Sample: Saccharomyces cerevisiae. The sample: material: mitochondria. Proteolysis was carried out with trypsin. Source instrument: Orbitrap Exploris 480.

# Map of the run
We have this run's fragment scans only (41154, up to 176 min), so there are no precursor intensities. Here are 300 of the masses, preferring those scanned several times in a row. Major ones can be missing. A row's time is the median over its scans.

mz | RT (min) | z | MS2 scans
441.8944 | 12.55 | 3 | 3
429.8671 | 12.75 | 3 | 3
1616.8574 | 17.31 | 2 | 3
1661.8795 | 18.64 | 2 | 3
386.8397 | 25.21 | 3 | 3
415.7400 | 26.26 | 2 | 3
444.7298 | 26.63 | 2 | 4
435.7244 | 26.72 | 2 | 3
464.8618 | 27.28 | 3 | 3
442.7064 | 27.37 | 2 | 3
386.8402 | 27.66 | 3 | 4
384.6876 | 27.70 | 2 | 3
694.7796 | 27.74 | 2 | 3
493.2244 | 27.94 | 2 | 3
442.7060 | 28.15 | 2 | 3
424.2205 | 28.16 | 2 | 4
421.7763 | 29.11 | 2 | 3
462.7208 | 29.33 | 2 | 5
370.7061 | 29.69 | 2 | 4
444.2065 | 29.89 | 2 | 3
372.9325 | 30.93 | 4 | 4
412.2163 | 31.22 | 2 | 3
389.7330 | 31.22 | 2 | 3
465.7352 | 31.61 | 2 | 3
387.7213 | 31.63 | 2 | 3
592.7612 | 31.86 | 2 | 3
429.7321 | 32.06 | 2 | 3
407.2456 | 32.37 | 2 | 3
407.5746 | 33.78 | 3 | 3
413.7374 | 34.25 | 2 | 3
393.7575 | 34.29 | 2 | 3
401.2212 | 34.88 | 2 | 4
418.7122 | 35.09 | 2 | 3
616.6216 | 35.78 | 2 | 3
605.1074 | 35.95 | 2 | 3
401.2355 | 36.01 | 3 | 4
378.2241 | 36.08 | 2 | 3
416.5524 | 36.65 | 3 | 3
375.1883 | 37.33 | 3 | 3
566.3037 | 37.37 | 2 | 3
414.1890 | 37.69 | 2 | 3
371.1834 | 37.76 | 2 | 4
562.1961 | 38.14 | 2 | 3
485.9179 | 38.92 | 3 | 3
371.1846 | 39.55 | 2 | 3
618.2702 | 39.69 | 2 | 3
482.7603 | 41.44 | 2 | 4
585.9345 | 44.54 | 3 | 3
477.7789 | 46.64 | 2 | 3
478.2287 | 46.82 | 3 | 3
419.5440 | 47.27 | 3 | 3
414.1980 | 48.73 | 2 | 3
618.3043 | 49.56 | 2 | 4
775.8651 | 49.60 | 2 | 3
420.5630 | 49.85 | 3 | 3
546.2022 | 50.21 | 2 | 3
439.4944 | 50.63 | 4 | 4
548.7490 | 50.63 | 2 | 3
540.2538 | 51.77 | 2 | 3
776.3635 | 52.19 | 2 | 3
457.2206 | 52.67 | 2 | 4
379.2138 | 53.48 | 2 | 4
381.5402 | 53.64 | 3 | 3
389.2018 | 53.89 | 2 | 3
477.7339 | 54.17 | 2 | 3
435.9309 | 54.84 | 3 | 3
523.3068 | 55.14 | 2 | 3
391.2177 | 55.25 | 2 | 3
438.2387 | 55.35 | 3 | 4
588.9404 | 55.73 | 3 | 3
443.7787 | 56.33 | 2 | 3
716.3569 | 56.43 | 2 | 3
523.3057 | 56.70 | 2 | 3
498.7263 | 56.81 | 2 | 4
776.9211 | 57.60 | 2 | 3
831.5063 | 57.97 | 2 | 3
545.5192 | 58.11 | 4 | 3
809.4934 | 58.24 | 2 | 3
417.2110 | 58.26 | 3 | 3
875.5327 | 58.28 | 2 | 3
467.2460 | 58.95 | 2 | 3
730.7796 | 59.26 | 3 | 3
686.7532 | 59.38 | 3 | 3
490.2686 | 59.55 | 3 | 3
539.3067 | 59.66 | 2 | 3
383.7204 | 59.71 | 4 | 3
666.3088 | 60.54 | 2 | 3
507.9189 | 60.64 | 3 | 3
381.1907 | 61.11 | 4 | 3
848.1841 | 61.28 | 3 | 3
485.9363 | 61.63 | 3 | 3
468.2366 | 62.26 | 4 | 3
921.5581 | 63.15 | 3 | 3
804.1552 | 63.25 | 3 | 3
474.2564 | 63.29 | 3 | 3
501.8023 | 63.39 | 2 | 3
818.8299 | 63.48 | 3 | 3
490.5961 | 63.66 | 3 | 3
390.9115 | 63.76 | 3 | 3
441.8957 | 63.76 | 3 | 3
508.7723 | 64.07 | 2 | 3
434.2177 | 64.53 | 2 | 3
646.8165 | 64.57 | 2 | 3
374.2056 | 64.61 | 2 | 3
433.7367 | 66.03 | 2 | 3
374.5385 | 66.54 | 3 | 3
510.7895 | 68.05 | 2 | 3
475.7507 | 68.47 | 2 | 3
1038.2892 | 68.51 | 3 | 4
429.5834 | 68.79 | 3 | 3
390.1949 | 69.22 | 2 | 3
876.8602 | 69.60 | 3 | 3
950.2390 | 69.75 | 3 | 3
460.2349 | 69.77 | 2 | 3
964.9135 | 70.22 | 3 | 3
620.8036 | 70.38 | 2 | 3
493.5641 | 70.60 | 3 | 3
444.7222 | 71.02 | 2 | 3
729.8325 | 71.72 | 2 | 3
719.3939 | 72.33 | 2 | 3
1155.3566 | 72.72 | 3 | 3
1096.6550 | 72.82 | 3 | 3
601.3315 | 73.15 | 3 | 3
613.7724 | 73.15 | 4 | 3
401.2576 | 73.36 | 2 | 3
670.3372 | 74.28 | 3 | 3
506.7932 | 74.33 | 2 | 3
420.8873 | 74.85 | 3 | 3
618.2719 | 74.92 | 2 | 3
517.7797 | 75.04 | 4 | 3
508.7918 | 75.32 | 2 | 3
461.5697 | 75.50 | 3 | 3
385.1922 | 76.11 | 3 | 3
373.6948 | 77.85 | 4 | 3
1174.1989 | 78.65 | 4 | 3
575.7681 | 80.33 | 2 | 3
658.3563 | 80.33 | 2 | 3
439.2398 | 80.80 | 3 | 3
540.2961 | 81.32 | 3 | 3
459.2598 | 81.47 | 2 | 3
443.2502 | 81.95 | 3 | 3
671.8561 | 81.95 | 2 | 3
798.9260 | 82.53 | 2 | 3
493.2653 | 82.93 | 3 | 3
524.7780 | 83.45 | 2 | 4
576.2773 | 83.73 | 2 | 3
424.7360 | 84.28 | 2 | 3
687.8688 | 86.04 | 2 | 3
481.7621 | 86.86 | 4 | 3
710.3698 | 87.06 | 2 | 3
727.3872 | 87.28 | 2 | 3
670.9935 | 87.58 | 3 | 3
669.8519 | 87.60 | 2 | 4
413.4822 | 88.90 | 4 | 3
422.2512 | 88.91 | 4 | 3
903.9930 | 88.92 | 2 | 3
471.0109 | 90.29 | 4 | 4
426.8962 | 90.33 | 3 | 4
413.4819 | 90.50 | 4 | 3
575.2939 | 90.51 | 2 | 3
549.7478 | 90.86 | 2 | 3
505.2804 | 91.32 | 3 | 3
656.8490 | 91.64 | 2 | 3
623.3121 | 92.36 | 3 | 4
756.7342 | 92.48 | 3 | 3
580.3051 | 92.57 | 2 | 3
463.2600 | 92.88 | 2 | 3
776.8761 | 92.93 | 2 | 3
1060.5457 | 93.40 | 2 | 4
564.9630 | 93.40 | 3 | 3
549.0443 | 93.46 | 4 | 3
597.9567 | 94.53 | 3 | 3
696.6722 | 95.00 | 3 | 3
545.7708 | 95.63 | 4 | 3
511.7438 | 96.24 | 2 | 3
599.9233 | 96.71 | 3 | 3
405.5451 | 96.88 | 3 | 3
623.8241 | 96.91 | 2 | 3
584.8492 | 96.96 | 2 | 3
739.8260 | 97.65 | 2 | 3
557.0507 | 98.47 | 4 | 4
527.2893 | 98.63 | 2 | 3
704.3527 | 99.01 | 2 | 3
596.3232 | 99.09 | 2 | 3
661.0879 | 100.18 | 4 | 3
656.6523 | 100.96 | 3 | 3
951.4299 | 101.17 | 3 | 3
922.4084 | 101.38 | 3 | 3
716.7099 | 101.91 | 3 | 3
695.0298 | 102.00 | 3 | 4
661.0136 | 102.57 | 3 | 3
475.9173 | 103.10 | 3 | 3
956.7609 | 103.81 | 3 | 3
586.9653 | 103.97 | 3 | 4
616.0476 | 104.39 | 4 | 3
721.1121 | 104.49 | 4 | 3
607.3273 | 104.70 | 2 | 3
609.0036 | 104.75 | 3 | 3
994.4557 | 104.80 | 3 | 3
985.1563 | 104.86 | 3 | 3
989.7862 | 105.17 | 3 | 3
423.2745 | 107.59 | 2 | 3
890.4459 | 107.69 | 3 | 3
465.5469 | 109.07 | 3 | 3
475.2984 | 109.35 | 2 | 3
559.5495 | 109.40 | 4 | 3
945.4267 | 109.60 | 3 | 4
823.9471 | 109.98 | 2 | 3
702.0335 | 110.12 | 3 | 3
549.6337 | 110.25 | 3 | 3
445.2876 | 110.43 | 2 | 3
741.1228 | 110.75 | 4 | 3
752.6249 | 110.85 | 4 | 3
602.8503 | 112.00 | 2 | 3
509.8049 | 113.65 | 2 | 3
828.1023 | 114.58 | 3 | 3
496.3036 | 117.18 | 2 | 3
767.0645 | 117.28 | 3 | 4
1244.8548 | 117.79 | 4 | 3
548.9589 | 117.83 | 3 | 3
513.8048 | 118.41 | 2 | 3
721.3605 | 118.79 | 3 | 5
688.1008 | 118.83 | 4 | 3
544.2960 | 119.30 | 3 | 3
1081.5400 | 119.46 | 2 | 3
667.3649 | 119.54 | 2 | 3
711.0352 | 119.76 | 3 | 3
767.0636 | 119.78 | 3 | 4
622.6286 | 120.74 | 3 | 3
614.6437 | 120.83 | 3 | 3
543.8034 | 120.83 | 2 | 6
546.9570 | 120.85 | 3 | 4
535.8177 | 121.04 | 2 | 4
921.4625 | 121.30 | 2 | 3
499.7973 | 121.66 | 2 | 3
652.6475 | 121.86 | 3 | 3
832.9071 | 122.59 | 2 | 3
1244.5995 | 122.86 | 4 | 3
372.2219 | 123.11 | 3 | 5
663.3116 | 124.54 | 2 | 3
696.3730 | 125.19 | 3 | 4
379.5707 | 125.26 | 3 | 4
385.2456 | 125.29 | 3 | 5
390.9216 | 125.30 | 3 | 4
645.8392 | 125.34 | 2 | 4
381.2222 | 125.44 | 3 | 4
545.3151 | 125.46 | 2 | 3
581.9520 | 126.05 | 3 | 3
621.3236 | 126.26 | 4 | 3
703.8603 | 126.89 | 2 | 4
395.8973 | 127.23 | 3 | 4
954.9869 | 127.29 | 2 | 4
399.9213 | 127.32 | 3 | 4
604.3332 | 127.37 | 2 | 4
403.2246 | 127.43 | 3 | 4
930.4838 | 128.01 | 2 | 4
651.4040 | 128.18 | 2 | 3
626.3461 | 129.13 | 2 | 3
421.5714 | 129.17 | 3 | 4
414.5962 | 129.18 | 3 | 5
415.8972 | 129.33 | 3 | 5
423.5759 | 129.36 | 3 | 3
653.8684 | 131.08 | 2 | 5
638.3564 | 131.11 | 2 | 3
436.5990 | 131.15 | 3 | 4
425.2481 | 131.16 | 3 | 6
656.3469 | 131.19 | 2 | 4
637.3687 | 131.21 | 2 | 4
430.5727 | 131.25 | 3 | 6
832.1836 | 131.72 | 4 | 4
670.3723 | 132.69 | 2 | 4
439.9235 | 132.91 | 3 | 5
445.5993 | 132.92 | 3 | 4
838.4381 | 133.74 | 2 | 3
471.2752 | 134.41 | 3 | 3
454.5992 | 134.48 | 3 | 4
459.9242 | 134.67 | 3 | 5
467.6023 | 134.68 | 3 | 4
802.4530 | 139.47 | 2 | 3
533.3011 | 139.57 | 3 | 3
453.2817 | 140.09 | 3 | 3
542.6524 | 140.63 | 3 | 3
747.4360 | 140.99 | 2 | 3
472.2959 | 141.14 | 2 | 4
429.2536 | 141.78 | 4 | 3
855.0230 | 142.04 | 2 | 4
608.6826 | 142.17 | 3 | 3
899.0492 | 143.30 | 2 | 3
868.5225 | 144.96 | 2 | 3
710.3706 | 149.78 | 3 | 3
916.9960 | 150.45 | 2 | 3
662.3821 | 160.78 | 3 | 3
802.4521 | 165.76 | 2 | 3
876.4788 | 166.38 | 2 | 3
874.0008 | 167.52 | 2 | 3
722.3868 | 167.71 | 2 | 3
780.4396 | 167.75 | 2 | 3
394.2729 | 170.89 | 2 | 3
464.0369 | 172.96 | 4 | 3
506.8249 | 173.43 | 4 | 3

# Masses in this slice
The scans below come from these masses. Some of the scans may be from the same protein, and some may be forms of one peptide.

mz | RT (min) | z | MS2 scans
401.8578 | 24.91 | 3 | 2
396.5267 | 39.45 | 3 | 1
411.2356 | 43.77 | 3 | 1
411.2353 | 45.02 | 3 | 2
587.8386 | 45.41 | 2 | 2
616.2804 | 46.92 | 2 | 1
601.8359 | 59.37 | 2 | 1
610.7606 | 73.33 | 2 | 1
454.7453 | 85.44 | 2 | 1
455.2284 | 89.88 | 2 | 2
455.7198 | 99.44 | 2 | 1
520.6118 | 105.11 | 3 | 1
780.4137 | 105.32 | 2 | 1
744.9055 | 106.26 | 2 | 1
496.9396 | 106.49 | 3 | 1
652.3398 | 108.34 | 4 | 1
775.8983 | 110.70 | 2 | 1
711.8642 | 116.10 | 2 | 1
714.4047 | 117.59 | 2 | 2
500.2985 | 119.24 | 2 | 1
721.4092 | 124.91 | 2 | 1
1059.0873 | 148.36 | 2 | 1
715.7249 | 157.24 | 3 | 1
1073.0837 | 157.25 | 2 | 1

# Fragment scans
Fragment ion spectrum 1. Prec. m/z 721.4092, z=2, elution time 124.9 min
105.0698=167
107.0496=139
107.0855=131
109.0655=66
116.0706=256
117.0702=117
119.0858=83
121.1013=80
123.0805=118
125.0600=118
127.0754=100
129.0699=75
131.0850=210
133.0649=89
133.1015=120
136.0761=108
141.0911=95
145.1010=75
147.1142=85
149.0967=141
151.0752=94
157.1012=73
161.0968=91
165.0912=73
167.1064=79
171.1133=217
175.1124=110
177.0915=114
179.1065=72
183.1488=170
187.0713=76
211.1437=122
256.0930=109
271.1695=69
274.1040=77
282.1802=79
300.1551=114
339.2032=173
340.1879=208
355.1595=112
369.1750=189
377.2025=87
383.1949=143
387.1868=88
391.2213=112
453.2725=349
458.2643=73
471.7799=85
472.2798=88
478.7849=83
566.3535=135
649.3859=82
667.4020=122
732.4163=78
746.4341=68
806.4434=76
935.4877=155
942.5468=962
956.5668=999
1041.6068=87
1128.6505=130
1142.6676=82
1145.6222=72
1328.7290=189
What each peak is:
- 147.1142: y1+
- 171.1133: b2+
- 256.0930: int GES-H2O
- 274.1040: int GES
- 300.1551: b3+
- 369.1750: b4-H2O+
- 377.2025: y3+
- 387.1868: b4+
- 453.2725: int VPLE[+14.0157]
- 472.2798: y4-H2O+
- 478.7849: y8++
- 746.4341: y6+
- 956.5668: y8+
- 1142.6676: y10+
- 1328.7290: y12+
Match: IGESVPLE[+14.0157]LITEK [60%]; else IGESVPLELITE[+14.0157]K [20%]

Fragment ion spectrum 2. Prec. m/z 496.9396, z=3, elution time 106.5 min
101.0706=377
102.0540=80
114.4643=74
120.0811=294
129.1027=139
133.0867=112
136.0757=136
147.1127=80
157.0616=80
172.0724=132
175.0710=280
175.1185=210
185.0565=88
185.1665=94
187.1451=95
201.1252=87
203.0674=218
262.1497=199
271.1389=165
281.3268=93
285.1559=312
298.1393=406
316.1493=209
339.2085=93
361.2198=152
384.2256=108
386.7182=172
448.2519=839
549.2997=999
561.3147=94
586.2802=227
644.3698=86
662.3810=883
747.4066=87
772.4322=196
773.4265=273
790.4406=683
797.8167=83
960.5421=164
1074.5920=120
What each peak is:
- 101.0706: immonium Q
- 172.0724: int NG
- 175.0710: a2+
- 175.1185: y1+
- 185.0565: b2-H2O+
- 203.0674: b2+
- 262.1497: y2+
- 271.1389: int VNG
- 285.1559: int NGL
- 298.1393: b3-H2O+
- 316.1493: b3+
- 361.2198: y3+
- 384.2256: int LVNG
- 386.7182: y7-H2O++
- 448.2519: y4+
- 549.2997: y5+
- 586.2802: b6+
- 644.3698: y6-H2O+
- 662.3810: y6+
- 772.4322: y7-H2O+
- 773.4265: y7-NH3+
- 790.4406: y7+
- 960.5421: y9+
- 1074.5920: y10+
Match: DSLVNGLQLTSVSR [99%]

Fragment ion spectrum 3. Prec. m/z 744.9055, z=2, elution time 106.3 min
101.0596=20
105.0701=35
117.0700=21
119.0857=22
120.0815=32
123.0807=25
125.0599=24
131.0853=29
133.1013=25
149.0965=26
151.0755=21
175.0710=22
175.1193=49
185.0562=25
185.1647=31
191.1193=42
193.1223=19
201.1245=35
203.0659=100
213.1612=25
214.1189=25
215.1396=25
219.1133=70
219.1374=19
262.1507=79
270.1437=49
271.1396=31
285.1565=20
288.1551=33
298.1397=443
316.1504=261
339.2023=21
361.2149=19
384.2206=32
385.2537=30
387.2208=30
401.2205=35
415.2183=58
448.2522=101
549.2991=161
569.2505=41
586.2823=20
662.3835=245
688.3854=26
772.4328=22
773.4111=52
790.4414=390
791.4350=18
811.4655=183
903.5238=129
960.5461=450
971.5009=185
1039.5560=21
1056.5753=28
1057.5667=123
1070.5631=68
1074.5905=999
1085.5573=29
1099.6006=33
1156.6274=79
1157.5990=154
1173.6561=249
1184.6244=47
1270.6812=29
The same neutral mass as scan 2, at another charge and at about the same time. The peaks in common include scan 2's y2+, y3+, y4+, y5+, y6+, y7+, y9+ and y10+.
What each peak is:
- 175.0710: a2+
- 175.1193: y1+
- 185.0562: b2-H2O+
- 185.1647: int LV-CO
- 201.1245: int SL
- 203.0659: b2+
- 213.1612: int LV
- 214.1189: int VN
- 215.1396: int LT
- 262.1507: y2+
- 271.1396: int VNG
- 285.1565: int NGL
- 288.1551: a3+
- 298.1397: b3-H2O+
- 316.1504: b3+
- 361.2149: y3+
- 384.2206: int LVNG
- 387.2208: a4+
- 415.2183: b4+
- 448.2522: y4+
- 549.2991: y5+
- 569.2505: b6-NH3+
- 586.2823: b6+
- 662.3835: y6+
- 772.4328: y7-H2O+
- 773.4111: y7-NH3+
- 790.4414: y7+
- 903.5238: y8+
- 960.5461: y9+
- 1056.5753: y10-H2O+
- 1057.5667: y10-NH3+
- 1074.5905: y10+
- 1156.6274: y11-NH3+
- 1173.6561: y11+
Match: DSLVNGLQLTSVSR [99%]

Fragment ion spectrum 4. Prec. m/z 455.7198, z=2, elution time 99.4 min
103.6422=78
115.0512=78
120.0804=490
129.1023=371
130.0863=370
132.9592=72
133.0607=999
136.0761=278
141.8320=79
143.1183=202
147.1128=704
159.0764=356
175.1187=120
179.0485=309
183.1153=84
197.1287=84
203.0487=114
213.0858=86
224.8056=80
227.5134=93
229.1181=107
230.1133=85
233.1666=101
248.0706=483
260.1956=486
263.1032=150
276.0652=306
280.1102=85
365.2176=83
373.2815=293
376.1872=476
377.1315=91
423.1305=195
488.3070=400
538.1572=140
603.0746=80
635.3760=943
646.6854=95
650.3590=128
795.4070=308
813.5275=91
What each peak is:
- 120.0804: immonium F
- 129.1023: y1-H2O+
- 130.0863: y1-NH3+
- 147.1128: y1+
- 229.1181: int DL
- 248.0706: a2+
- 260.1956: y2+
- 263.1032: int FD
- 276.0652: b2+
- 373.2815: y3+
- 376.1872: int FDL
- 423.1305: b3+
- 488.3070: y4+
- 538.1572: b4+
- 635.3760: y5+
- 795.4070: y6+
Match: N[+0.9840]C[+57.0215]FDLIK [99%]

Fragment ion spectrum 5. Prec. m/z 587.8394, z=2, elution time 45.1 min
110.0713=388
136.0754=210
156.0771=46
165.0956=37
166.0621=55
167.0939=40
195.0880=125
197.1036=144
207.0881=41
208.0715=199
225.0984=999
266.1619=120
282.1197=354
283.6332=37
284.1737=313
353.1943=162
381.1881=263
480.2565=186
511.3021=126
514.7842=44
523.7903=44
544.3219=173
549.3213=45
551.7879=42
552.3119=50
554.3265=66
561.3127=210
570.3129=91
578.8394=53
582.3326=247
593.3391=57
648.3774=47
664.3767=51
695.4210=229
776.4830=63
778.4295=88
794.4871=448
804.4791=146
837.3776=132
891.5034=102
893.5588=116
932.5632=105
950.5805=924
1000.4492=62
What each peak is:
- 110.0713: immonium H
- 167.0939: int HG-CO
- 195.0880: int HG
- 197.1036: a2+
- 207.0881: b2-H2O+
- 225.0984: b2+
- 266.1619: y2-H2O+
- 282.1197: b3+
- 284.1737: y2+
- 353.1943: a4+
- 381.1881: b4+
- 480.2565: b5+
- 511.3021: y5+
- 514.7842: b11++
- 544.3219: y11++
- 578.8394: precursor-H2O++
- 582.3326: y6+
- 593.3391: b6+
- 664.3767: b7+
- 695.4210: y7+
- 778.4295: b9+
- 794.4871: y8+
- 891.5034: b10+
- 893.5588: y9+
- 950.5805: y10+
Match: SHGVVIAGGIHK [99%]

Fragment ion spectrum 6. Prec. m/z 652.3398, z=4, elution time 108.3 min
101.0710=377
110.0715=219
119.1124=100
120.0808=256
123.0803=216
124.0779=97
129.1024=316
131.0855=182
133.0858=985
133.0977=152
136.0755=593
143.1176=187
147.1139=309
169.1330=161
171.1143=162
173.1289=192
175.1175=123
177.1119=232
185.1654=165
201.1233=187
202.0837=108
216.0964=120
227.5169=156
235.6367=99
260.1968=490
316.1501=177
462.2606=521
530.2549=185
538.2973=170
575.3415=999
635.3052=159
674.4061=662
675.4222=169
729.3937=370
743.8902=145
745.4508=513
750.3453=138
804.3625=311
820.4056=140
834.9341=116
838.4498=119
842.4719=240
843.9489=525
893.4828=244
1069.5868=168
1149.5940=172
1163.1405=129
What each peak is:
- 101.0710: immonium Q
- 110.0715: immonium H
- 129.1024: y1-H2O+
- 136.0755: immonium Y
- 143.1176: int AV-CO
- 147.1139: y1+
- 171.1143: int AV
- 173.1289: a2+
- 201.1233: b2+
- 202.0837: int NS
- 216.0964: int SQ
- 260.1968: y2+
- 316.1501: int VDT
- 462.2606: y4+
- 530.2549: b5+
- 575.3415: y5+
- 674.4061: y6+
- 743.8902: y14++
- 745.4508: y7+
- 750.3453: b7+
- 804.3625: b8-NH3+
- 834.9341: y16-H2O++
- 843.9489: y16++
- 893.4828: y17++
- 1149.5940: y11+
Match: LSQNSYGAVTVTHVDTSTAVLSDLK [99%]

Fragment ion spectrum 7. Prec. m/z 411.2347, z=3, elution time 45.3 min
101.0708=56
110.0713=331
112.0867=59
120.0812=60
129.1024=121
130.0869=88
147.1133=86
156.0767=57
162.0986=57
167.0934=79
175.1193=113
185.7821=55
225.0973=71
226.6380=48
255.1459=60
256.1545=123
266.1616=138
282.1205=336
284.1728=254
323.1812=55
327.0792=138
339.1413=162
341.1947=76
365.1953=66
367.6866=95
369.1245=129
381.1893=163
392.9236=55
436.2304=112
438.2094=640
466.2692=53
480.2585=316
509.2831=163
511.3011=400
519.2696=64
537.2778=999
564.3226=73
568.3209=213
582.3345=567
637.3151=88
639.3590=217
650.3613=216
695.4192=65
What each peak is:
- 110.0713: immonium H
- 129.1024: y1-H2O+
- 130.0869: y1-NH3+
- 147.1133: y1+
- 256.1545: y5++
- 266.1616: y2-H2O+
- 282.1205: b2+
- 284.1728: y2+
- 339.1413: b3+
- 365.1953: int GGIH
- 438.2094: b4+
- 509.2831: a5+
- 511.3011: y5+
- 519.2696: b5-H2O+
- 537.2778: b5+
- 582.3345: y6+
- 650.3613: b6+
- 695.4192: y7+
Match: [+57.0215]-SHGVVIAGGIHK [40%]; else SH[+57.0215]GVVIAGGIHK [30%]

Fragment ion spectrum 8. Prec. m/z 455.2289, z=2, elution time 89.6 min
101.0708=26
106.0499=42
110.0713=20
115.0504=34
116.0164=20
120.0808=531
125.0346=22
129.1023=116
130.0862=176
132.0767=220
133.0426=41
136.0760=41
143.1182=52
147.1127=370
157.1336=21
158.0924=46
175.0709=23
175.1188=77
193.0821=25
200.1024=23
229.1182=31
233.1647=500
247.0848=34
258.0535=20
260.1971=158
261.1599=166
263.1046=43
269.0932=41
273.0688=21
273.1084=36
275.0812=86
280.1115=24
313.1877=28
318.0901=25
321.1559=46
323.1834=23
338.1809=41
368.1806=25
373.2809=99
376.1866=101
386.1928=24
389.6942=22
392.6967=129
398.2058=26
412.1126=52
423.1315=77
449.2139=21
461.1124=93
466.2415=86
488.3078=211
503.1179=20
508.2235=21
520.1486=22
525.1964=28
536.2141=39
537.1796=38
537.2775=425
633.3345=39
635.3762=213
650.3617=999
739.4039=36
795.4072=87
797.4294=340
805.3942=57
Relative to scan 4, the neutral mass is about 0.98 Da lighter. Shared peaks include scan 4's y1+, y2+, y3+, y4+, y5+ and y6+. Shifted by that mass: that scan's b2+ to 275.0812, b4+ to 537.1796.
What each peak is:
- 120.0808: immonium F
- 129.1023: y1-H2O+
- 130.0862: y1-NH3+
- 133.0426: immonium C(cam)
- 147.1127: y1+
- 247.0848: a2+
- 258.0535: b2-NH3+
- 260.1971: y2+
- 275.0812: b2+
- 373.2809: y3+
- 376.1866: int FDL
- 389.6942: y6-NH3++
- 398.2058: y6++
- 423.1315: int C[+57.0215]FD
- 488.3078: y4+
- 520.1486: b4-NH3+
- 536.2141: int C[+57.0215]FDL
- 537.1796: b4+
- 635.3762: y5+
- 795.4072: y6+
Match: NC[+57.0215]FDLIK [99%]

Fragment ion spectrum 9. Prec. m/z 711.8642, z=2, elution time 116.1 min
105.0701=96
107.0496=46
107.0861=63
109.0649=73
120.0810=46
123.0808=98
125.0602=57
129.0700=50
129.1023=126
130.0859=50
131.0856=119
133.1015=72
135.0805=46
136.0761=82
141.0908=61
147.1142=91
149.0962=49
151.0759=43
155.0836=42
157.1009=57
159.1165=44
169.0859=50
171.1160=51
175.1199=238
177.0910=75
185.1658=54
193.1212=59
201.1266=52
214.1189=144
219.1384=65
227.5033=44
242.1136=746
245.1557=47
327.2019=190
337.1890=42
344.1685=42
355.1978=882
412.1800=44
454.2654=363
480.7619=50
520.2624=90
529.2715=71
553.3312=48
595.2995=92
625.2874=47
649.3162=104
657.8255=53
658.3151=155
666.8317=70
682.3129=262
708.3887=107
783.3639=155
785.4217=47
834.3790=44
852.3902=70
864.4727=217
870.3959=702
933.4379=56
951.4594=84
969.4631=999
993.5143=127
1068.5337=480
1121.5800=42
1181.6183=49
What each peak is:
- 120.0810: immonium F
- 175.1199: y1+
- 214.1189: a2+
- 242.1136: b2+
- 327.2019: a3+
- 337.1890: b3-H2O+
- 355.1978: b3+
- 454.2654: b4+
- 553.3312: b5+
- 682.3129: y6+
- 783.3639: y7+
- 852.3902: y8-H2O+
- 870.3959: y8+
- 951.4594: y9-H2O+
- 969.4631: y9+
- 1068.5337: y10+
- 1181.6183: y11+
Match: [+27.9949]-NVLVVSTGTFSDR [85%]

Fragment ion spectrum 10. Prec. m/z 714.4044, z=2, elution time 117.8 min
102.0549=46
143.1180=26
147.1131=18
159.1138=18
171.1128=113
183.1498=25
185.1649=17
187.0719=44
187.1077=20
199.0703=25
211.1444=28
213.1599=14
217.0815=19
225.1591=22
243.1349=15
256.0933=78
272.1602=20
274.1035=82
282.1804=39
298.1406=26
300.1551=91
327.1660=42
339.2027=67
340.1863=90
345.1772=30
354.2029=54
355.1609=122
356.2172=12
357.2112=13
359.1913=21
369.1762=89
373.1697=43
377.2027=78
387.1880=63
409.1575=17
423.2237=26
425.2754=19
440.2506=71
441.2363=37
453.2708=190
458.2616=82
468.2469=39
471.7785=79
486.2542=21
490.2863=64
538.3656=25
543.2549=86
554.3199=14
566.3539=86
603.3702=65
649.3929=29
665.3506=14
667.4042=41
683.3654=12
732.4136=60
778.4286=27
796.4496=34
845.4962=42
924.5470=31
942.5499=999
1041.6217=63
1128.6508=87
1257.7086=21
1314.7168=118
What each peak is:
- 102.0549: immonium E
- 143.1180: a2+
- 147.1131: y1+
- 159.1138: int SV-CO
- 171.1128: b2+
- 183.1498: int PL-CO
- 187.0719: int GE
- 187.1077: int SV
- 199.0703: int ES-H2O
- 211.1444: int PL
- 217.0815: int ES
- 243.1349: int LE
- 256.0933: int GES-H2O
- 272.1602: a3+
- 274.1035: int GES
- 300.1551: b3+
- 340.1863: int PLE
- 356.2172: int LEL
- 359.1913: y3-H2O+
- 369.1762: b4-H2O+
- 373.1697: int GESV
- 377.2027: y3+
- 387.1880: b4+
- 453.2708: int PLEL
- 458.2616: a5+
- 468.2469: b5-H2O+
- 471.7785: y8++
- 486.2542: b5+
- 490.2863: y4+
- 566.3539: int PLELI
- 603.3702: y5+
- 667.4042: int PLELIT
- 732.4136: y6+
- 845.4962: y7+
- 924.5470: y8-H2O+
- 942.5499: y8+
- 1041.6217: y9+
- 1128.6508: y10+
- 1314.7168: y12+
Match: IGESVPLELITEK [99%]

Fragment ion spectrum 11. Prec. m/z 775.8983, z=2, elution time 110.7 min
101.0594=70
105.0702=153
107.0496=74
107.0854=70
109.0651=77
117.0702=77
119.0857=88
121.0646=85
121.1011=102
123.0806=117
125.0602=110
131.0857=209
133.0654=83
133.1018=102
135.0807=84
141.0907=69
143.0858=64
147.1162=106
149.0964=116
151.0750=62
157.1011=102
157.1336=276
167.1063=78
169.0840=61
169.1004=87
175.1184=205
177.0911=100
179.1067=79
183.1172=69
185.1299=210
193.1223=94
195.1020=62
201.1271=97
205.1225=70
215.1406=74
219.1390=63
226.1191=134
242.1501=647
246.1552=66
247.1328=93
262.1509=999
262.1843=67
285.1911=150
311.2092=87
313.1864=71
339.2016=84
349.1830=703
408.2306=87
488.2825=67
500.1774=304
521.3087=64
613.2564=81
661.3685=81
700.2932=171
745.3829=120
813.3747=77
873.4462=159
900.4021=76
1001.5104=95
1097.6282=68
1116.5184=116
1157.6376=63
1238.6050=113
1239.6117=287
What each peak is:
- 157.1336: a2+
- 175.1184: y1+
- 185.1299: b2+
- 226.1191: int GAP
- 242.1501: b3+
- 262.1509: y2+
- 285.1911: a4+
- 313.1864: b4+
- 339.2016: int IGAP
- 349.1830: y3+
- 500.1774: y4+
- 613.2564: y5+
- 700.2932: y6+
- 813.3747: y7+
- 900.4021: y8+
- 1238.6050: y12+
Match: AIGAPAGLSISLC[+47.9847]SSR [90%]

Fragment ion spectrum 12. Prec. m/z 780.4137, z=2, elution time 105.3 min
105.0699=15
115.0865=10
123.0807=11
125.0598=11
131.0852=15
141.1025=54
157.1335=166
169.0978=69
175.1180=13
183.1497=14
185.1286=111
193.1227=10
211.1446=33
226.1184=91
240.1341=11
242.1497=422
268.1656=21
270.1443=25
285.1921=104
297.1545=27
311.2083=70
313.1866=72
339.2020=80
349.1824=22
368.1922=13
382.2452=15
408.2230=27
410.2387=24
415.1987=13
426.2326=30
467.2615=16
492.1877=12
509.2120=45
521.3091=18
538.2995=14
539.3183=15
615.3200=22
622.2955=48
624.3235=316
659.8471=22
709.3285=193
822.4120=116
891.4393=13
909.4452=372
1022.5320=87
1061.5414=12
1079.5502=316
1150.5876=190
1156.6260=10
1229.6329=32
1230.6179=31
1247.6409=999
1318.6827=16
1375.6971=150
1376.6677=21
Relative to scan 11, this peptide measures about 9.03 Da heavier. The peaks in common include scan 11's b2+, b3+, b4+, y1+ and y3+. Moved by the same mass: scan 11's y4+ to 509.2120, y5+ to 622.2955, y6+ to 709.3285, y7+ to 822.4120, y8+ to 909.4452.
What each peak is:
- 141.1025: int AP-CO
- 157.1335: a2+
- 169.0978: int AP
- 175.1180: y1+
- 185.1286: b2+
- 226.1184: int GAP
- 240.1341: int APA
- 242.1497: b3+
- 285.1921: a4+
- 297.1545: int GAPA
- 313.1866: b4+
- 339.2020: int IGAP
- 349.1824: y3+
- 382.2452: a5+
- 410.2387: b5+
- 426.2326: int PAGLS
- 492.1877: y4-NH3+
- 509.2120: y4+
- 538.2995: b7+
- 539.3183: int PAGLSI
- 615.3200: y12-H2O++
- 622.2955: y5+
- 624.3235: y12++
- 659.8471: y13++
- 709.3285: y6+
- 822.4120: y7+
- 891.4393: y8-H2O+
- 909.4452: y8+
- 1022.5320: y9+
- 1061.5414: y10-H2O+
- 1079.5502: y10+
- 1150.5876: y11+
- 1229.6329: y12-H2O+
- 1230.6179: y12-NH3+
- 1247.6409: y12+
- 1318.6827: y13+
- 1375.6971: y14+
Match: AIGAPAGLSISLC[+57.0215]SSR [99%]

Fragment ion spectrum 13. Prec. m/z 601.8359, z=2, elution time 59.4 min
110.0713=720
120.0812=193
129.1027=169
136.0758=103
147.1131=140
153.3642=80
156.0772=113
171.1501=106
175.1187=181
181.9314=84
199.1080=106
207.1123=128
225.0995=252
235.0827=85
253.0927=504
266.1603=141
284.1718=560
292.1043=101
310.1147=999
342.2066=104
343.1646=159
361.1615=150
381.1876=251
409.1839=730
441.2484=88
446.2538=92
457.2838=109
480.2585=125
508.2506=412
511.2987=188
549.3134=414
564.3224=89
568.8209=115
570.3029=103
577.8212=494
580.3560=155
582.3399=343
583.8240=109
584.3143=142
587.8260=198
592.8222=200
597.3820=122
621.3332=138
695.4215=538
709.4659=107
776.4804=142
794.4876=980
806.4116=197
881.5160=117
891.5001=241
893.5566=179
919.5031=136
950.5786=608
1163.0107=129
Relative to scan 5, this peptide measures about 27.99 Da heavier. Shared peaks include scan 5's y2+, y5+, y6+, y7+, y8+, y9+ and y10+. Moved by the same mass: that scan's b2+ to 253.0927, b3+ to 310.1147, b4+ to 409.1839, b5+ to 508.2506, b6+ to 621.3332.
What each peak is:
- 110.0713: immonium H
- 129.1027: y1-H2O+
- 147.1131: y1+
- 225.0995: a2+
- 235.0827: b2-H2O+
- 253.0927: b2+
- 266.1603: y2-H2O+
- 284.1718: y2+
- 292.1043: b3-H2O+
- 310.1147: b3+
- 381.1876: a4+
- 409.1839: b4+
- 480.2585: a5+
- 508.2506: b5+
- 511.2987: y5+
- 582.3399: y6+
- 621.3332: b6+
- 695.4215: y7+
- 794.4876: y8+
- 806.4116: b9+
- 891.5001: a10+
- 893.5566: y9+
- 919.5031: b10+
- 950.5786: y10+
Match: [+27.9949]-SHGVVIAGGIHK [90%]

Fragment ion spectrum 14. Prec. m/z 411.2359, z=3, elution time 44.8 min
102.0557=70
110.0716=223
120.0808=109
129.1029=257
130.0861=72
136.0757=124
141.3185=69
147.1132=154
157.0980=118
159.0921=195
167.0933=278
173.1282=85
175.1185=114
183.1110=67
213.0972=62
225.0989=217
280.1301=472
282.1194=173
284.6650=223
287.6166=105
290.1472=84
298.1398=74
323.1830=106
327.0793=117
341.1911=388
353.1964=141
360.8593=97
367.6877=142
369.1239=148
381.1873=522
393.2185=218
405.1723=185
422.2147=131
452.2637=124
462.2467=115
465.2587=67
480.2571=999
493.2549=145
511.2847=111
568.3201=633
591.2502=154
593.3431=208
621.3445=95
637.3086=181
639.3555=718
Compared with scan 5, this peptide measures about 57.02 Da heavier. Shared peaks include scan 5's b2+, b3+, b4+, b5+ and b6+. Shifted by that mass: that scan's y2+ to 341.1911, y5+ to 568.3201, y6+ to 639.3555.
What each peak is:
- 110.0716: immonium H
- 129.1029: y1-H2O+
- 130.0861: y1-NH3+
- 147.1132: y1+
- 157.0980: int GV
- 225.0989: b2+
- 282.1194: b3+
- 284.6650: y5++
- 323.1830: y2-H2O+
- 341.1911: y2+
- 353.1964: a4+
- 381.1873: b4+
- 422.2147: int GGIH[+57.0215]
- 452.2637: a5+
- 462.2467: b5-H2O+
- 480.2571: b5+
- 568.3201: y5+
- 593.3431: b6+
- 639.3555: y6+
Match: SHGVVIAGGIH[+57.0215]K [90%]

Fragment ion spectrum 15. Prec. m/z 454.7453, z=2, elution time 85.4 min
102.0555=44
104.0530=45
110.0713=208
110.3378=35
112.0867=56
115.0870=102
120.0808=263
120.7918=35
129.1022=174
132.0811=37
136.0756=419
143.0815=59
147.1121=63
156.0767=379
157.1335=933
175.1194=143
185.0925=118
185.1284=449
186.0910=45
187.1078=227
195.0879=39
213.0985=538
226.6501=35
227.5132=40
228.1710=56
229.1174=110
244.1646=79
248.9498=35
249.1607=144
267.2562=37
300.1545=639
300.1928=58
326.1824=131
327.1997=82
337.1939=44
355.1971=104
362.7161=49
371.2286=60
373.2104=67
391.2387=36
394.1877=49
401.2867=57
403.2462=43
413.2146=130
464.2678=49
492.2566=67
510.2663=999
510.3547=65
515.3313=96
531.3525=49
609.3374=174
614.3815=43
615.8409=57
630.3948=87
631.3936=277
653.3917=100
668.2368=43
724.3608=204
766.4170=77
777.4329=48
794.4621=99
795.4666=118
What each peak is:
- 110.0713: immonium H
- 156.0767: y1+
- 157.1335: a2+
- 185.0925: int PS
- 185.1284: b2+
- 195.0879: y2-H2O+
- 213.0985: y2+
- 229.1174: int LD
- 300.1545: b3+
- 326.1824: y3+
- 355.1971: int PSLG
- 413.2146: y4+
- 492.2566: y5-H2O+
- 510.2663: y5+
- 609.3374: y6+
- 724.3608: y7+
Match: ALDVPSLGH [99%]

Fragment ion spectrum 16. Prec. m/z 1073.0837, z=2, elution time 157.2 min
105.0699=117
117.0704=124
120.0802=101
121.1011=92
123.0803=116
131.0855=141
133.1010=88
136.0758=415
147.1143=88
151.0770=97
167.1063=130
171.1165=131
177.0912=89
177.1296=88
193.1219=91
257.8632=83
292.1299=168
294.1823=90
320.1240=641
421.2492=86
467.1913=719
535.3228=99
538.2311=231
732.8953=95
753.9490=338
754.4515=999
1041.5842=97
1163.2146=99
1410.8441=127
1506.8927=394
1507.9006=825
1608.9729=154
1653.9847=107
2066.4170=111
What each peak is:
- 120.0802: immonium F
- 136.0758: immonium Y
- 147.1143: y1+
- 292.1299: a3+
- 294.1823: int PPV
- 320.1240: b3+
- 467.1913: b4+
- 535.3228: int PPVQL
- 538.2311: b5+
- 753.9490: y14++
- 1506.8927: y14+
Match: [+27.9949]-GAYFATPPVQLINSLDVALK [35%]

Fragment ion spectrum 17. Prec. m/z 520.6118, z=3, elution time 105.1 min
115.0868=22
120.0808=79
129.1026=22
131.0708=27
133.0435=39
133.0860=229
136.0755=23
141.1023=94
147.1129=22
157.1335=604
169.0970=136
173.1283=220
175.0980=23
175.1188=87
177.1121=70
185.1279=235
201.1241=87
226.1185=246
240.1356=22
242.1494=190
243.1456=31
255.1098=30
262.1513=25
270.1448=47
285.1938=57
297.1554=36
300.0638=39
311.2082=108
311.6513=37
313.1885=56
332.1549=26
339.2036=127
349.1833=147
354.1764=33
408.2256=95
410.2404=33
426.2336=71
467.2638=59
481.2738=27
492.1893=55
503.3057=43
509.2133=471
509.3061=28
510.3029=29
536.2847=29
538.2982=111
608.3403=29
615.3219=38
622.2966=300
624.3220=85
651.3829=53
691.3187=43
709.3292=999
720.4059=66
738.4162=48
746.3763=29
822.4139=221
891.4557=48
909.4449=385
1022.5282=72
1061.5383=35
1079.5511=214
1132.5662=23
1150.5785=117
The same neutral mass as scan 12, at another charge and at about the same time. Shared peaks include scan 12's y5+, y6+, y7+, y8+, y9+, y10+, y11+ and y12++.
What each peak is:
- 133.0435: immonium C(cam)
- 141.1023: int AP-CO
- 157.1335: a2+
- 169.0970: int AP
- 173.1283: int LS-CO
- 175.0980: y3++
- 175.1188: y1+
- 185.1279: b2+
- 201.1241: int LS
- 226.1185: int GAP
- 240.1356: int APA
- 242.1494: b3+
- 255.1098: y4++
- 262.1513: y2+
- 285.1938: a4+
- 297.1554: int GAPA
- 311.6513: y5++
- 313.1885: b4+
- 332.1549: y3-NH3+
- 339.2036: int IGAP
- 349.1833: y3+
- 410.2404: b5+
- 426.2336: int PAGLS
- 481.2738: b6+
- 492.1893: y4-NH3+
- 509.2133: y4+
- 510.3029: a7+
- 538.2982: b7+
- 615.3219: y12-H2O++
- 622.2966: y5+
- 624.3220: y12++
- 651.3829: b8+
- 691.3187: y6-H2O+
- 709.3292: y6+
- 720.4059: b9-H2O+
- 738.4162: b9+
- 822.4139: y7+
- 909.4449: y8+
- 1022.5282: y9+
- 1061.5383: y10-H2O+
- 1079.5511: y10+
- 1132.5662: y11-H2O+
- 1150.5785: y11+
Match: AIGAPAGLSISLC[+57.0215]SSR [99%]

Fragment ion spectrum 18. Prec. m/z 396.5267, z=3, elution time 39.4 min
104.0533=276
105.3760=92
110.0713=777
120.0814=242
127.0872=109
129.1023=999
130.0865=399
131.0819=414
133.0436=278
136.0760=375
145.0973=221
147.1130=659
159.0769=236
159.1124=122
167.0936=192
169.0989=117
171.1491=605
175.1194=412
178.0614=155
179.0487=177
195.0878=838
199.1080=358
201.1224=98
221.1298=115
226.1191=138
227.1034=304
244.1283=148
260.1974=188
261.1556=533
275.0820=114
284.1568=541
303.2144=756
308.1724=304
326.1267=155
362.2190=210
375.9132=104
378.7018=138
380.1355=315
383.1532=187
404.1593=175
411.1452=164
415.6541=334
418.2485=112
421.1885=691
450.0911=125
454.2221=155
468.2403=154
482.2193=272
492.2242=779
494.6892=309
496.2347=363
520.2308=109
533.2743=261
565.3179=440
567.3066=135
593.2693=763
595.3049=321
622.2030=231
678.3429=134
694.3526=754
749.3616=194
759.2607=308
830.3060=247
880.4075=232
What each peak is:
- 104.0533: immonium M
- 110.0713: immonium H
- 129.1023: y1-H2O+
- 130.0865: y1-NH3+
- 131.0819: y2++
- 133.0436: immonium C(cam)
- 147.1130: y1+
- 244.1283: y2-NH3+
- 261.1556: y2+
- 308.1724: b3+
- 326.1267: int GHM
- 383.1532: int GHMG
- 404.1593: y3-NH3+
- 421.1885: y3+
- 468.2403: a5+
- 492.2242: y4+
- 496.2347: b5+
- 567.3066: a6+
- 593.2693: y5+
- 595.3049: b6+
- 678.3429: b7-H2O+
- 749.3616: y7+
- 880.4075: y8+
Match: IGHMGVTAC[+57.0215]NK [99%]

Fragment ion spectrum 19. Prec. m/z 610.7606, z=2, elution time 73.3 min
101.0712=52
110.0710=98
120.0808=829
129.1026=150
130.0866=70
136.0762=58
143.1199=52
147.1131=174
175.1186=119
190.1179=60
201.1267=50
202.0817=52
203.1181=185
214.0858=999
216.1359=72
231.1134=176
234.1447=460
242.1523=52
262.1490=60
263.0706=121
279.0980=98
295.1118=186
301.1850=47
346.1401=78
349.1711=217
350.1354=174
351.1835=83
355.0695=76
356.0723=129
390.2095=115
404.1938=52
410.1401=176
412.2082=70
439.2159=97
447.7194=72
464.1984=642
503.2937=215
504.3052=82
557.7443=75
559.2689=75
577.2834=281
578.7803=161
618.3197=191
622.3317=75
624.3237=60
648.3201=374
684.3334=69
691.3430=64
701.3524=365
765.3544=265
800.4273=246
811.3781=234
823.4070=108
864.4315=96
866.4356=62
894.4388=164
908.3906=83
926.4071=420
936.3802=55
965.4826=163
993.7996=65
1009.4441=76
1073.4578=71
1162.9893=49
What each peak is:
- 120.0808: immonium F
- 129.1026: y1-H2O+
- 130.0866: y1-NH3+
- 136.0762: immonium Y
- 147.1131: y1+
- 216.1359: y2-H2O+
- 231.1134: b2-CH4SO+
- 234.1447: y2+
- 263.0706: int M[+15.9949]D
- 279.0980: int DY
- 295.1118: b2+
- 346.1401: b3-CH4SO+
- 349.1711: y3+
- 350.1354: int DYA
- 410.1401: b3+
- 464.1984: y4+
- 559.2689: y5-H2O+
- 577.2834: y5+
- 648.3201: y6+
- 811.3781: y7+
- 908.3906: y8-H2O+
- 926.4071: y8+
- 1009.4441: y9-CH4SO+
- 1073.4578: y9+
Match: FM[+15.9949]DYALN[+0.9840]DSK [99%]

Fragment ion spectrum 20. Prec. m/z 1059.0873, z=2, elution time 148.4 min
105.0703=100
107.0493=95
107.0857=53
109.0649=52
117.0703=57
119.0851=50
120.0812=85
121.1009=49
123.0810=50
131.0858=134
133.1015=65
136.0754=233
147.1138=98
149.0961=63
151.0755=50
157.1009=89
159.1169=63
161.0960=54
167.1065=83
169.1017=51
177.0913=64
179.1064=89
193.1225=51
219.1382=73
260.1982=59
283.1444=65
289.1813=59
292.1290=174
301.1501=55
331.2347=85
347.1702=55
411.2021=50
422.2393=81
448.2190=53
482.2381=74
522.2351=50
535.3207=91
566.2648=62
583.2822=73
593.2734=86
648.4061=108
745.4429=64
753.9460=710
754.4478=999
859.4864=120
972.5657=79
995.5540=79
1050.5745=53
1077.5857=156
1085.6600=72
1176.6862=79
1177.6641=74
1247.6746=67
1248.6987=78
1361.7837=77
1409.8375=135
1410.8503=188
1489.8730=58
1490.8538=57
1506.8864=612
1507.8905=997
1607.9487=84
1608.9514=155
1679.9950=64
What each peak is:
- 120.0812: immonium F
- 136.0754: immonium Y
- 147.1138: y1+
- 260.1982: y2+
- 292.1290: b3+
- 331.2347: y3+
- 422.2393: int PPVQ
- 535.3207: int PPVQL
- 593.2734: b6-H2O+
- 648.4061: int PPVQLI
- 745.4429: y7+
- 753.9460: y14++
- 754.4478: y14++ iso1
- 859.4864: y8+
- 972.5657: y9+
- 1050.5745: precursor-NH3++
- 1085.6600: y10+
- 1409.8375: y13+
- 1410.8503: y13+ iso1
- 1489.8730: y14-NH3+
- 1506.8864: y14+
- 1507.8905: y14+ iso1
- 1607.9487: y15+
- 1608.9514: y15+ iso1
Match: GAYFATPPVQLINSLDVALK [99%]

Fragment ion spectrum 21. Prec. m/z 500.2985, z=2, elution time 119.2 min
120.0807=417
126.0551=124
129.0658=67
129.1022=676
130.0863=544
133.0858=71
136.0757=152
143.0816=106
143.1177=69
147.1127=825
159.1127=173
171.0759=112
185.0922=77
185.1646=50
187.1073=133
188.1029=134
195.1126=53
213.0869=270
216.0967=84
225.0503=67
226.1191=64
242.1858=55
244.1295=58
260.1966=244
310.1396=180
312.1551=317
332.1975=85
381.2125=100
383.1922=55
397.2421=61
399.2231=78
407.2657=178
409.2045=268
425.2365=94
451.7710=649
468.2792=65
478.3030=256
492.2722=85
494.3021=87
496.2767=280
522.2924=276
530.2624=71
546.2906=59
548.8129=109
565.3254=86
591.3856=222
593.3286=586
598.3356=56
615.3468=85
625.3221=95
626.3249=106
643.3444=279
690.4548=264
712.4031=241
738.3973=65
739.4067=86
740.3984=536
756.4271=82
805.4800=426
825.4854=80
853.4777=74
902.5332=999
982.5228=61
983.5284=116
What each peak is:
- 120.0807: immonium F
- 129.1022: y1-H2O+
- 130.0863: y1-NH3+
- 147.1127: y1+
- 185.0922: int PD-CO
- 195.1126: b2+
- 213.0869: int PD
- 242.1858: y2-H2O+
- 260.1966: y2+
- 310.1396: b3+
- 312.1551: int PDV
- 332.1975: int IAF
- 381.2125: a4+
- 399.2231: int DVIA
- 407.2657: y3+
- 409.2045: b4+
- 425.2365: int PDVI
- 451.7710: y8++
- 478.3030: y4+
- 496.2767: int PDVIA
- 522.2924: b5+
- 591.3856: y5+
- 593.3286: b6+
- 643.3444: int PDVIAF
- 690.4548: y6+
- 712.4031: a7+
- 740.3984: b7+
- 805.4800: y7+
- 825.4854: a8+
- 853.4777: b8+
- 902.5332: y8+
Match: PPDVIAFLK [99%]

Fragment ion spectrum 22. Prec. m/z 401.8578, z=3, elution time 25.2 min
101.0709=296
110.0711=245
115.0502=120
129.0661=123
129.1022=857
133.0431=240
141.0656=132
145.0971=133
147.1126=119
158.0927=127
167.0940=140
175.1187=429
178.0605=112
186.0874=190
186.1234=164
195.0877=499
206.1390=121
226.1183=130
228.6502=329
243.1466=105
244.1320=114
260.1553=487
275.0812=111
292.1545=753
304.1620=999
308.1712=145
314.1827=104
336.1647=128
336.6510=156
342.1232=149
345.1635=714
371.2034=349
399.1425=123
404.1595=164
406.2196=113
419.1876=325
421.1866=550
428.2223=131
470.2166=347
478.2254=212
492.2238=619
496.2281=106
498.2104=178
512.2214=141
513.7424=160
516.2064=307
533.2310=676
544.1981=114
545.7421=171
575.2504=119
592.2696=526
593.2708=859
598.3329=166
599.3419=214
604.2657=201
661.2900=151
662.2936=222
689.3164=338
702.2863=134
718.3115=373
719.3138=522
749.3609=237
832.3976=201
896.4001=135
Relative to scan 18, this peptide measures about 15.99 Da heavier. Shared peaks include scan 18's b3+, y1+, y3+, y4+, y5+ and y7+. Moved by the same mass: that scan's y8+ to 896.4001.
What each peak is:
- 110.0711: immonium H
- 129.1022: y1-H2O+
- 133.0431: immonium C(cam)
- 147.1126: y1+
- 244.1320: y2-NH3+
- 308.1712: b3+
- 342.1232: int GHM[+15.9949]
- 399.1425: int GHM[+15.9949]G
- 404.1595: y3-NH3+
- 421.1866: y3+
- 492.2238: y4+
- 513.7424: y10-CH4SO++
- 545.7421: y10++
- 593.2708: y5+
- 749.3609: y7+
- 832.3976: y8-CH4SO+
- 896.4001: y8+
Match: IGHM[+15.9949]GVTAC[+57.0215]NK [99%]
Probable co-eluting peptide: GKGGALGGANDER [z=3] - y1+ 175.1187, b2+ 186.1234, b3+ 243.1466, y2+ 304.1620, b5+ 371.2034, y3+ 419.1876, y4+ 533.2310, b8+ 598.3329, y5+ 604.2657, y6+ 661.2900, y7+ 718.3115

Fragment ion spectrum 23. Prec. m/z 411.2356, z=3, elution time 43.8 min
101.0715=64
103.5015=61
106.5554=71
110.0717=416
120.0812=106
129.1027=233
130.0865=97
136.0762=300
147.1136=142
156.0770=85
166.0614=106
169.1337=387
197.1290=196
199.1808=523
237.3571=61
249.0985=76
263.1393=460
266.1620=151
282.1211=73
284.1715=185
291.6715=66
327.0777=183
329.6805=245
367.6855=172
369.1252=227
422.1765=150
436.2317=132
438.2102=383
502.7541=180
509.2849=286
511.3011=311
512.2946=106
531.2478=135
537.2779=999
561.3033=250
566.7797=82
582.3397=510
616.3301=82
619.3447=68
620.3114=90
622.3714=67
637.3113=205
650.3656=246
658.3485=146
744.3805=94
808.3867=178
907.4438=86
What each peak is:
- 110.0717: immonium H
- 129.1027: y1-H2O+
- 130.0865: y1-NH3+
- 147.1136: y1+
- 266.1620: y2-H2O+
- 282.1211: b2+
- 284.1715: y2+
- 291.6715: y6++
- 438.2102: b4+
- 509.2849: a5+
- 511.3011: y5+
- 537.2779: b5+
- 582.3397: y6+
- 622.3714: a6+
- 650.3656: b6+
Match: SH[+57.0215]GVVIAGGIHK [45%]; else [+57.0215]-SHGVVIAGGIHK [25%]

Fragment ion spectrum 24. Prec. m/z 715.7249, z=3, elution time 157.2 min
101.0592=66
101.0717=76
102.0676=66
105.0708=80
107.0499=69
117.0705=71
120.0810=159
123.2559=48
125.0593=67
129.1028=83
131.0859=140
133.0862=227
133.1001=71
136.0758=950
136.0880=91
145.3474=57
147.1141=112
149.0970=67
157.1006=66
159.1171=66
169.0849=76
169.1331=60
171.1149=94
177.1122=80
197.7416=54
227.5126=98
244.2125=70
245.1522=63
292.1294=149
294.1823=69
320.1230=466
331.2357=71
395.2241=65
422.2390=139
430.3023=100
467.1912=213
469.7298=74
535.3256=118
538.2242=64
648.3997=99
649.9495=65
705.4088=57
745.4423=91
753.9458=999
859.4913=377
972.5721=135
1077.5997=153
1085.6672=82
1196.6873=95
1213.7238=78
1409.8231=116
Relative to scan 20, the neutral mass is about 27.99 Da heavier. The peaks in common include scan 20's y1+, y3+, y7+, y8+, y9+, y10+, y13+ and y14++. Moved by the same mass: scan 20's b3+ to 320.1230.
What each peak is:
- 101.0717: immonium Q
- 120.0810: immonium F
- 129.1028: y1-H2O+
- 136.0758: immonium Y
- 147.1141: y1+
- 292.1294: a3+
- 294.1823: int PPV
- 320.1230: b3+
- 331.2357: y3+
- 422.2390: int PPVQ
- 430.3023: y4+
- 467.1912: b4+
- 535.3256: int PPVQL
- 538.2242: b5+
- 705.4088: y13++
- 745.4423: y7+
- 753.9458: y14++
- 859.4913: y8+
- 972.5721: y9+
- 1085.6672: y10+
- 1196.6873: y11-NH3+
- 1213.7238: y11+
- 1409.8231: y13+
Match: [+27.9949]-GAYFATPPVQLINSLDVALK [85%]

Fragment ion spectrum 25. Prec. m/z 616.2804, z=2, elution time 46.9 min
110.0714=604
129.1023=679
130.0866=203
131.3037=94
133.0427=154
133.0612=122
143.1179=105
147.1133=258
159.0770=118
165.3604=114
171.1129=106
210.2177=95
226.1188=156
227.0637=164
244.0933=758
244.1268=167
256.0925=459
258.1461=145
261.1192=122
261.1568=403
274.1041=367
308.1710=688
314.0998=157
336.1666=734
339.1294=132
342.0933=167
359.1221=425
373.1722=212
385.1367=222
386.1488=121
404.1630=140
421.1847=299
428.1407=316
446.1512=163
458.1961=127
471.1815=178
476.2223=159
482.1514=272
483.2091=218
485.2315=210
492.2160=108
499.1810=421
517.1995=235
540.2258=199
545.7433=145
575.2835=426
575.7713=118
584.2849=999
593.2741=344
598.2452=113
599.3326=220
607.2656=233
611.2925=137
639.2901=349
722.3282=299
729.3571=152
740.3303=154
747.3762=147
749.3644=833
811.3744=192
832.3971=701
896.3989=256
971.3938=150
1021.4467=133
Relative to scan 22, the neutral mass is about 27.99 Da heavier. Recurring here: that scan's y1+, y3+, y4+, y5+, y7+, y8+ and y10++. Moved by the same mass: that scan's b3+ to 336.1666.
What each peak is:
- 110.0714: immonium H
- 129.1023: y1-H2O+
- 130.0866: y1-NH3+
- 133.0427: immonium C(cam)
- 147.1133: y1+
- 171.1129: a2+
- 244.1268: y2-NH3+
- 258.1461: int GVT
- 261.1568: y2+
- 308.1710: a3+
- 336.1666: b3+
- 404.1630: y3-NH3+
- 421.1847: y3+
- 483.2091: b4+
- 492.2160: y4+
- 540.2258: b5+
- 545.7433: y10++
- 584.2849: precursor-CH4SO++
- 593.2741: y5+
- 639.2901: b6+
- 722.3282: b7-H2O+
- 740.3303: b7+
- 747.3762: b8-CH4SO+
- 749.3644: y7+
- 811.3744: b8+
- 832.3971: y8-CH4SO+
- 896.3989: y8+
- 971.3938: b9+
Match: [+27.9949]-IGHM[+15.9949]GVTAC[+57.0215]NK [85%]

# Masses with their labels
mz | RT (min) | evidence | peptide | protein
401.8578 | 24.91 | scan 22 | IGHM[+15.9949]GVTAC[+57.0215]NK | AGX1
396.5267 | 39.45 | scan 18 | IGHMGVTAC[+57.0215]NK | AGX1
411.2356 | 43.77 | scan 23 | SH[+57.0215]GVVIAGGIHK (only a guess) | AGX1, if the peptide is right
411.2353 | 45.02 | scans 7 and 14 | SHGVVIAGGIH[+57.0215]K | AGX1
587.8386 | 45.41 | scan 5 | SHGVVIAGGIHK | AGX1
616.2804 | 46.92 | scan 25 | [+27.9949]-IGHM[+15.9949]GVTAC[+57.0215]NK | AGX1
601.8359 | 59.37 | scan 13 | [+27.9949]-SHGVVIAGGIHK | AGX1
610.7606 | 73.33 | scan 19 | FM[+15.9949]DYALN[+0.9840]DSK | AGX1
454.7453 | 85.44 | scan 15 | ALDVPSLGH | AGX1
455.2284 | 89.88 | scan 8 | NC[+57.0215]FDLIK | AGX1 (or a close relative)
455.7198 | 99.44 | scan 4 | N[+0.9840]C[+57.0215]FDLIK | AGX1 (or a close relative)
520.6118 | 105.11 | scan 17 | AIGAPAGLSISLC[+57.0215]SSR | AGX1
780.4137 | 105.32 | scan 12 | AIGAPAGLSISLC[+57.0215]SSR | AGX1
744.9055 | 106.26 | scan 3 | DSLVNGLQLTSVSR | AGX1
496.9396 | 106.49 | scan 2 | DSLVNGLQLTSVSR | AGX1
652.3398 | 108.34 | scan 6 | LSQNSYGAVTVTHVDTSTAVLSDLK | AGX1
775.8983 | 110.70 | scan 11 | AIGAPAGLSISLC[+47.9847]SSR | AGX1
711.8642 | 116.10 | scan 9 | [+27.9949]-NVLVVSTGTFSDR | AGX1
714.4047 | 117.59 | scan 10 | IGESVPLELITEK | AGX1
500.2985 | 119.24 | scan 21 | PPDVIAFLK | AGX1
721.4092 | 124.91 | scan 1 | IGESVPLE[+14.0157]LITEK (uncertain) | AGX1, if the peptide is right
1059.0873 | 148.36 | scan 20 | GAYFATPPVQLINSLDVALK | AGX1
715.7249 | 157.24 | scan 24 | [+27.9949]-GAYFATPPVQLINSLDVALK | AGX1
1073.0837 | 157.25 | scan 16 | [+27.9949]-GAYFATPPVQLINSLDVALK (only a guess) | AGX1, if the peptide is right

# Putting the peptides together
- Scans 2, 3, 4, 5, 6, 8, 9, 10, 11, 12, 13, 14, 15, 17, 18, 19, 20, 21, 22, 24 and 25: 12 peptides of Alanine--glyoxylate aminotransferase 1 (AGX1, P43567). These scans cover residues 23-31, 88-100, 120-157, 202-227, 253-272, 295-308, 326-346, 355-365 and 372-378 of its 385 residues. 1 of the peptides could also come from a close relative. Scans 1, 7, 16 and 23 may belong here too.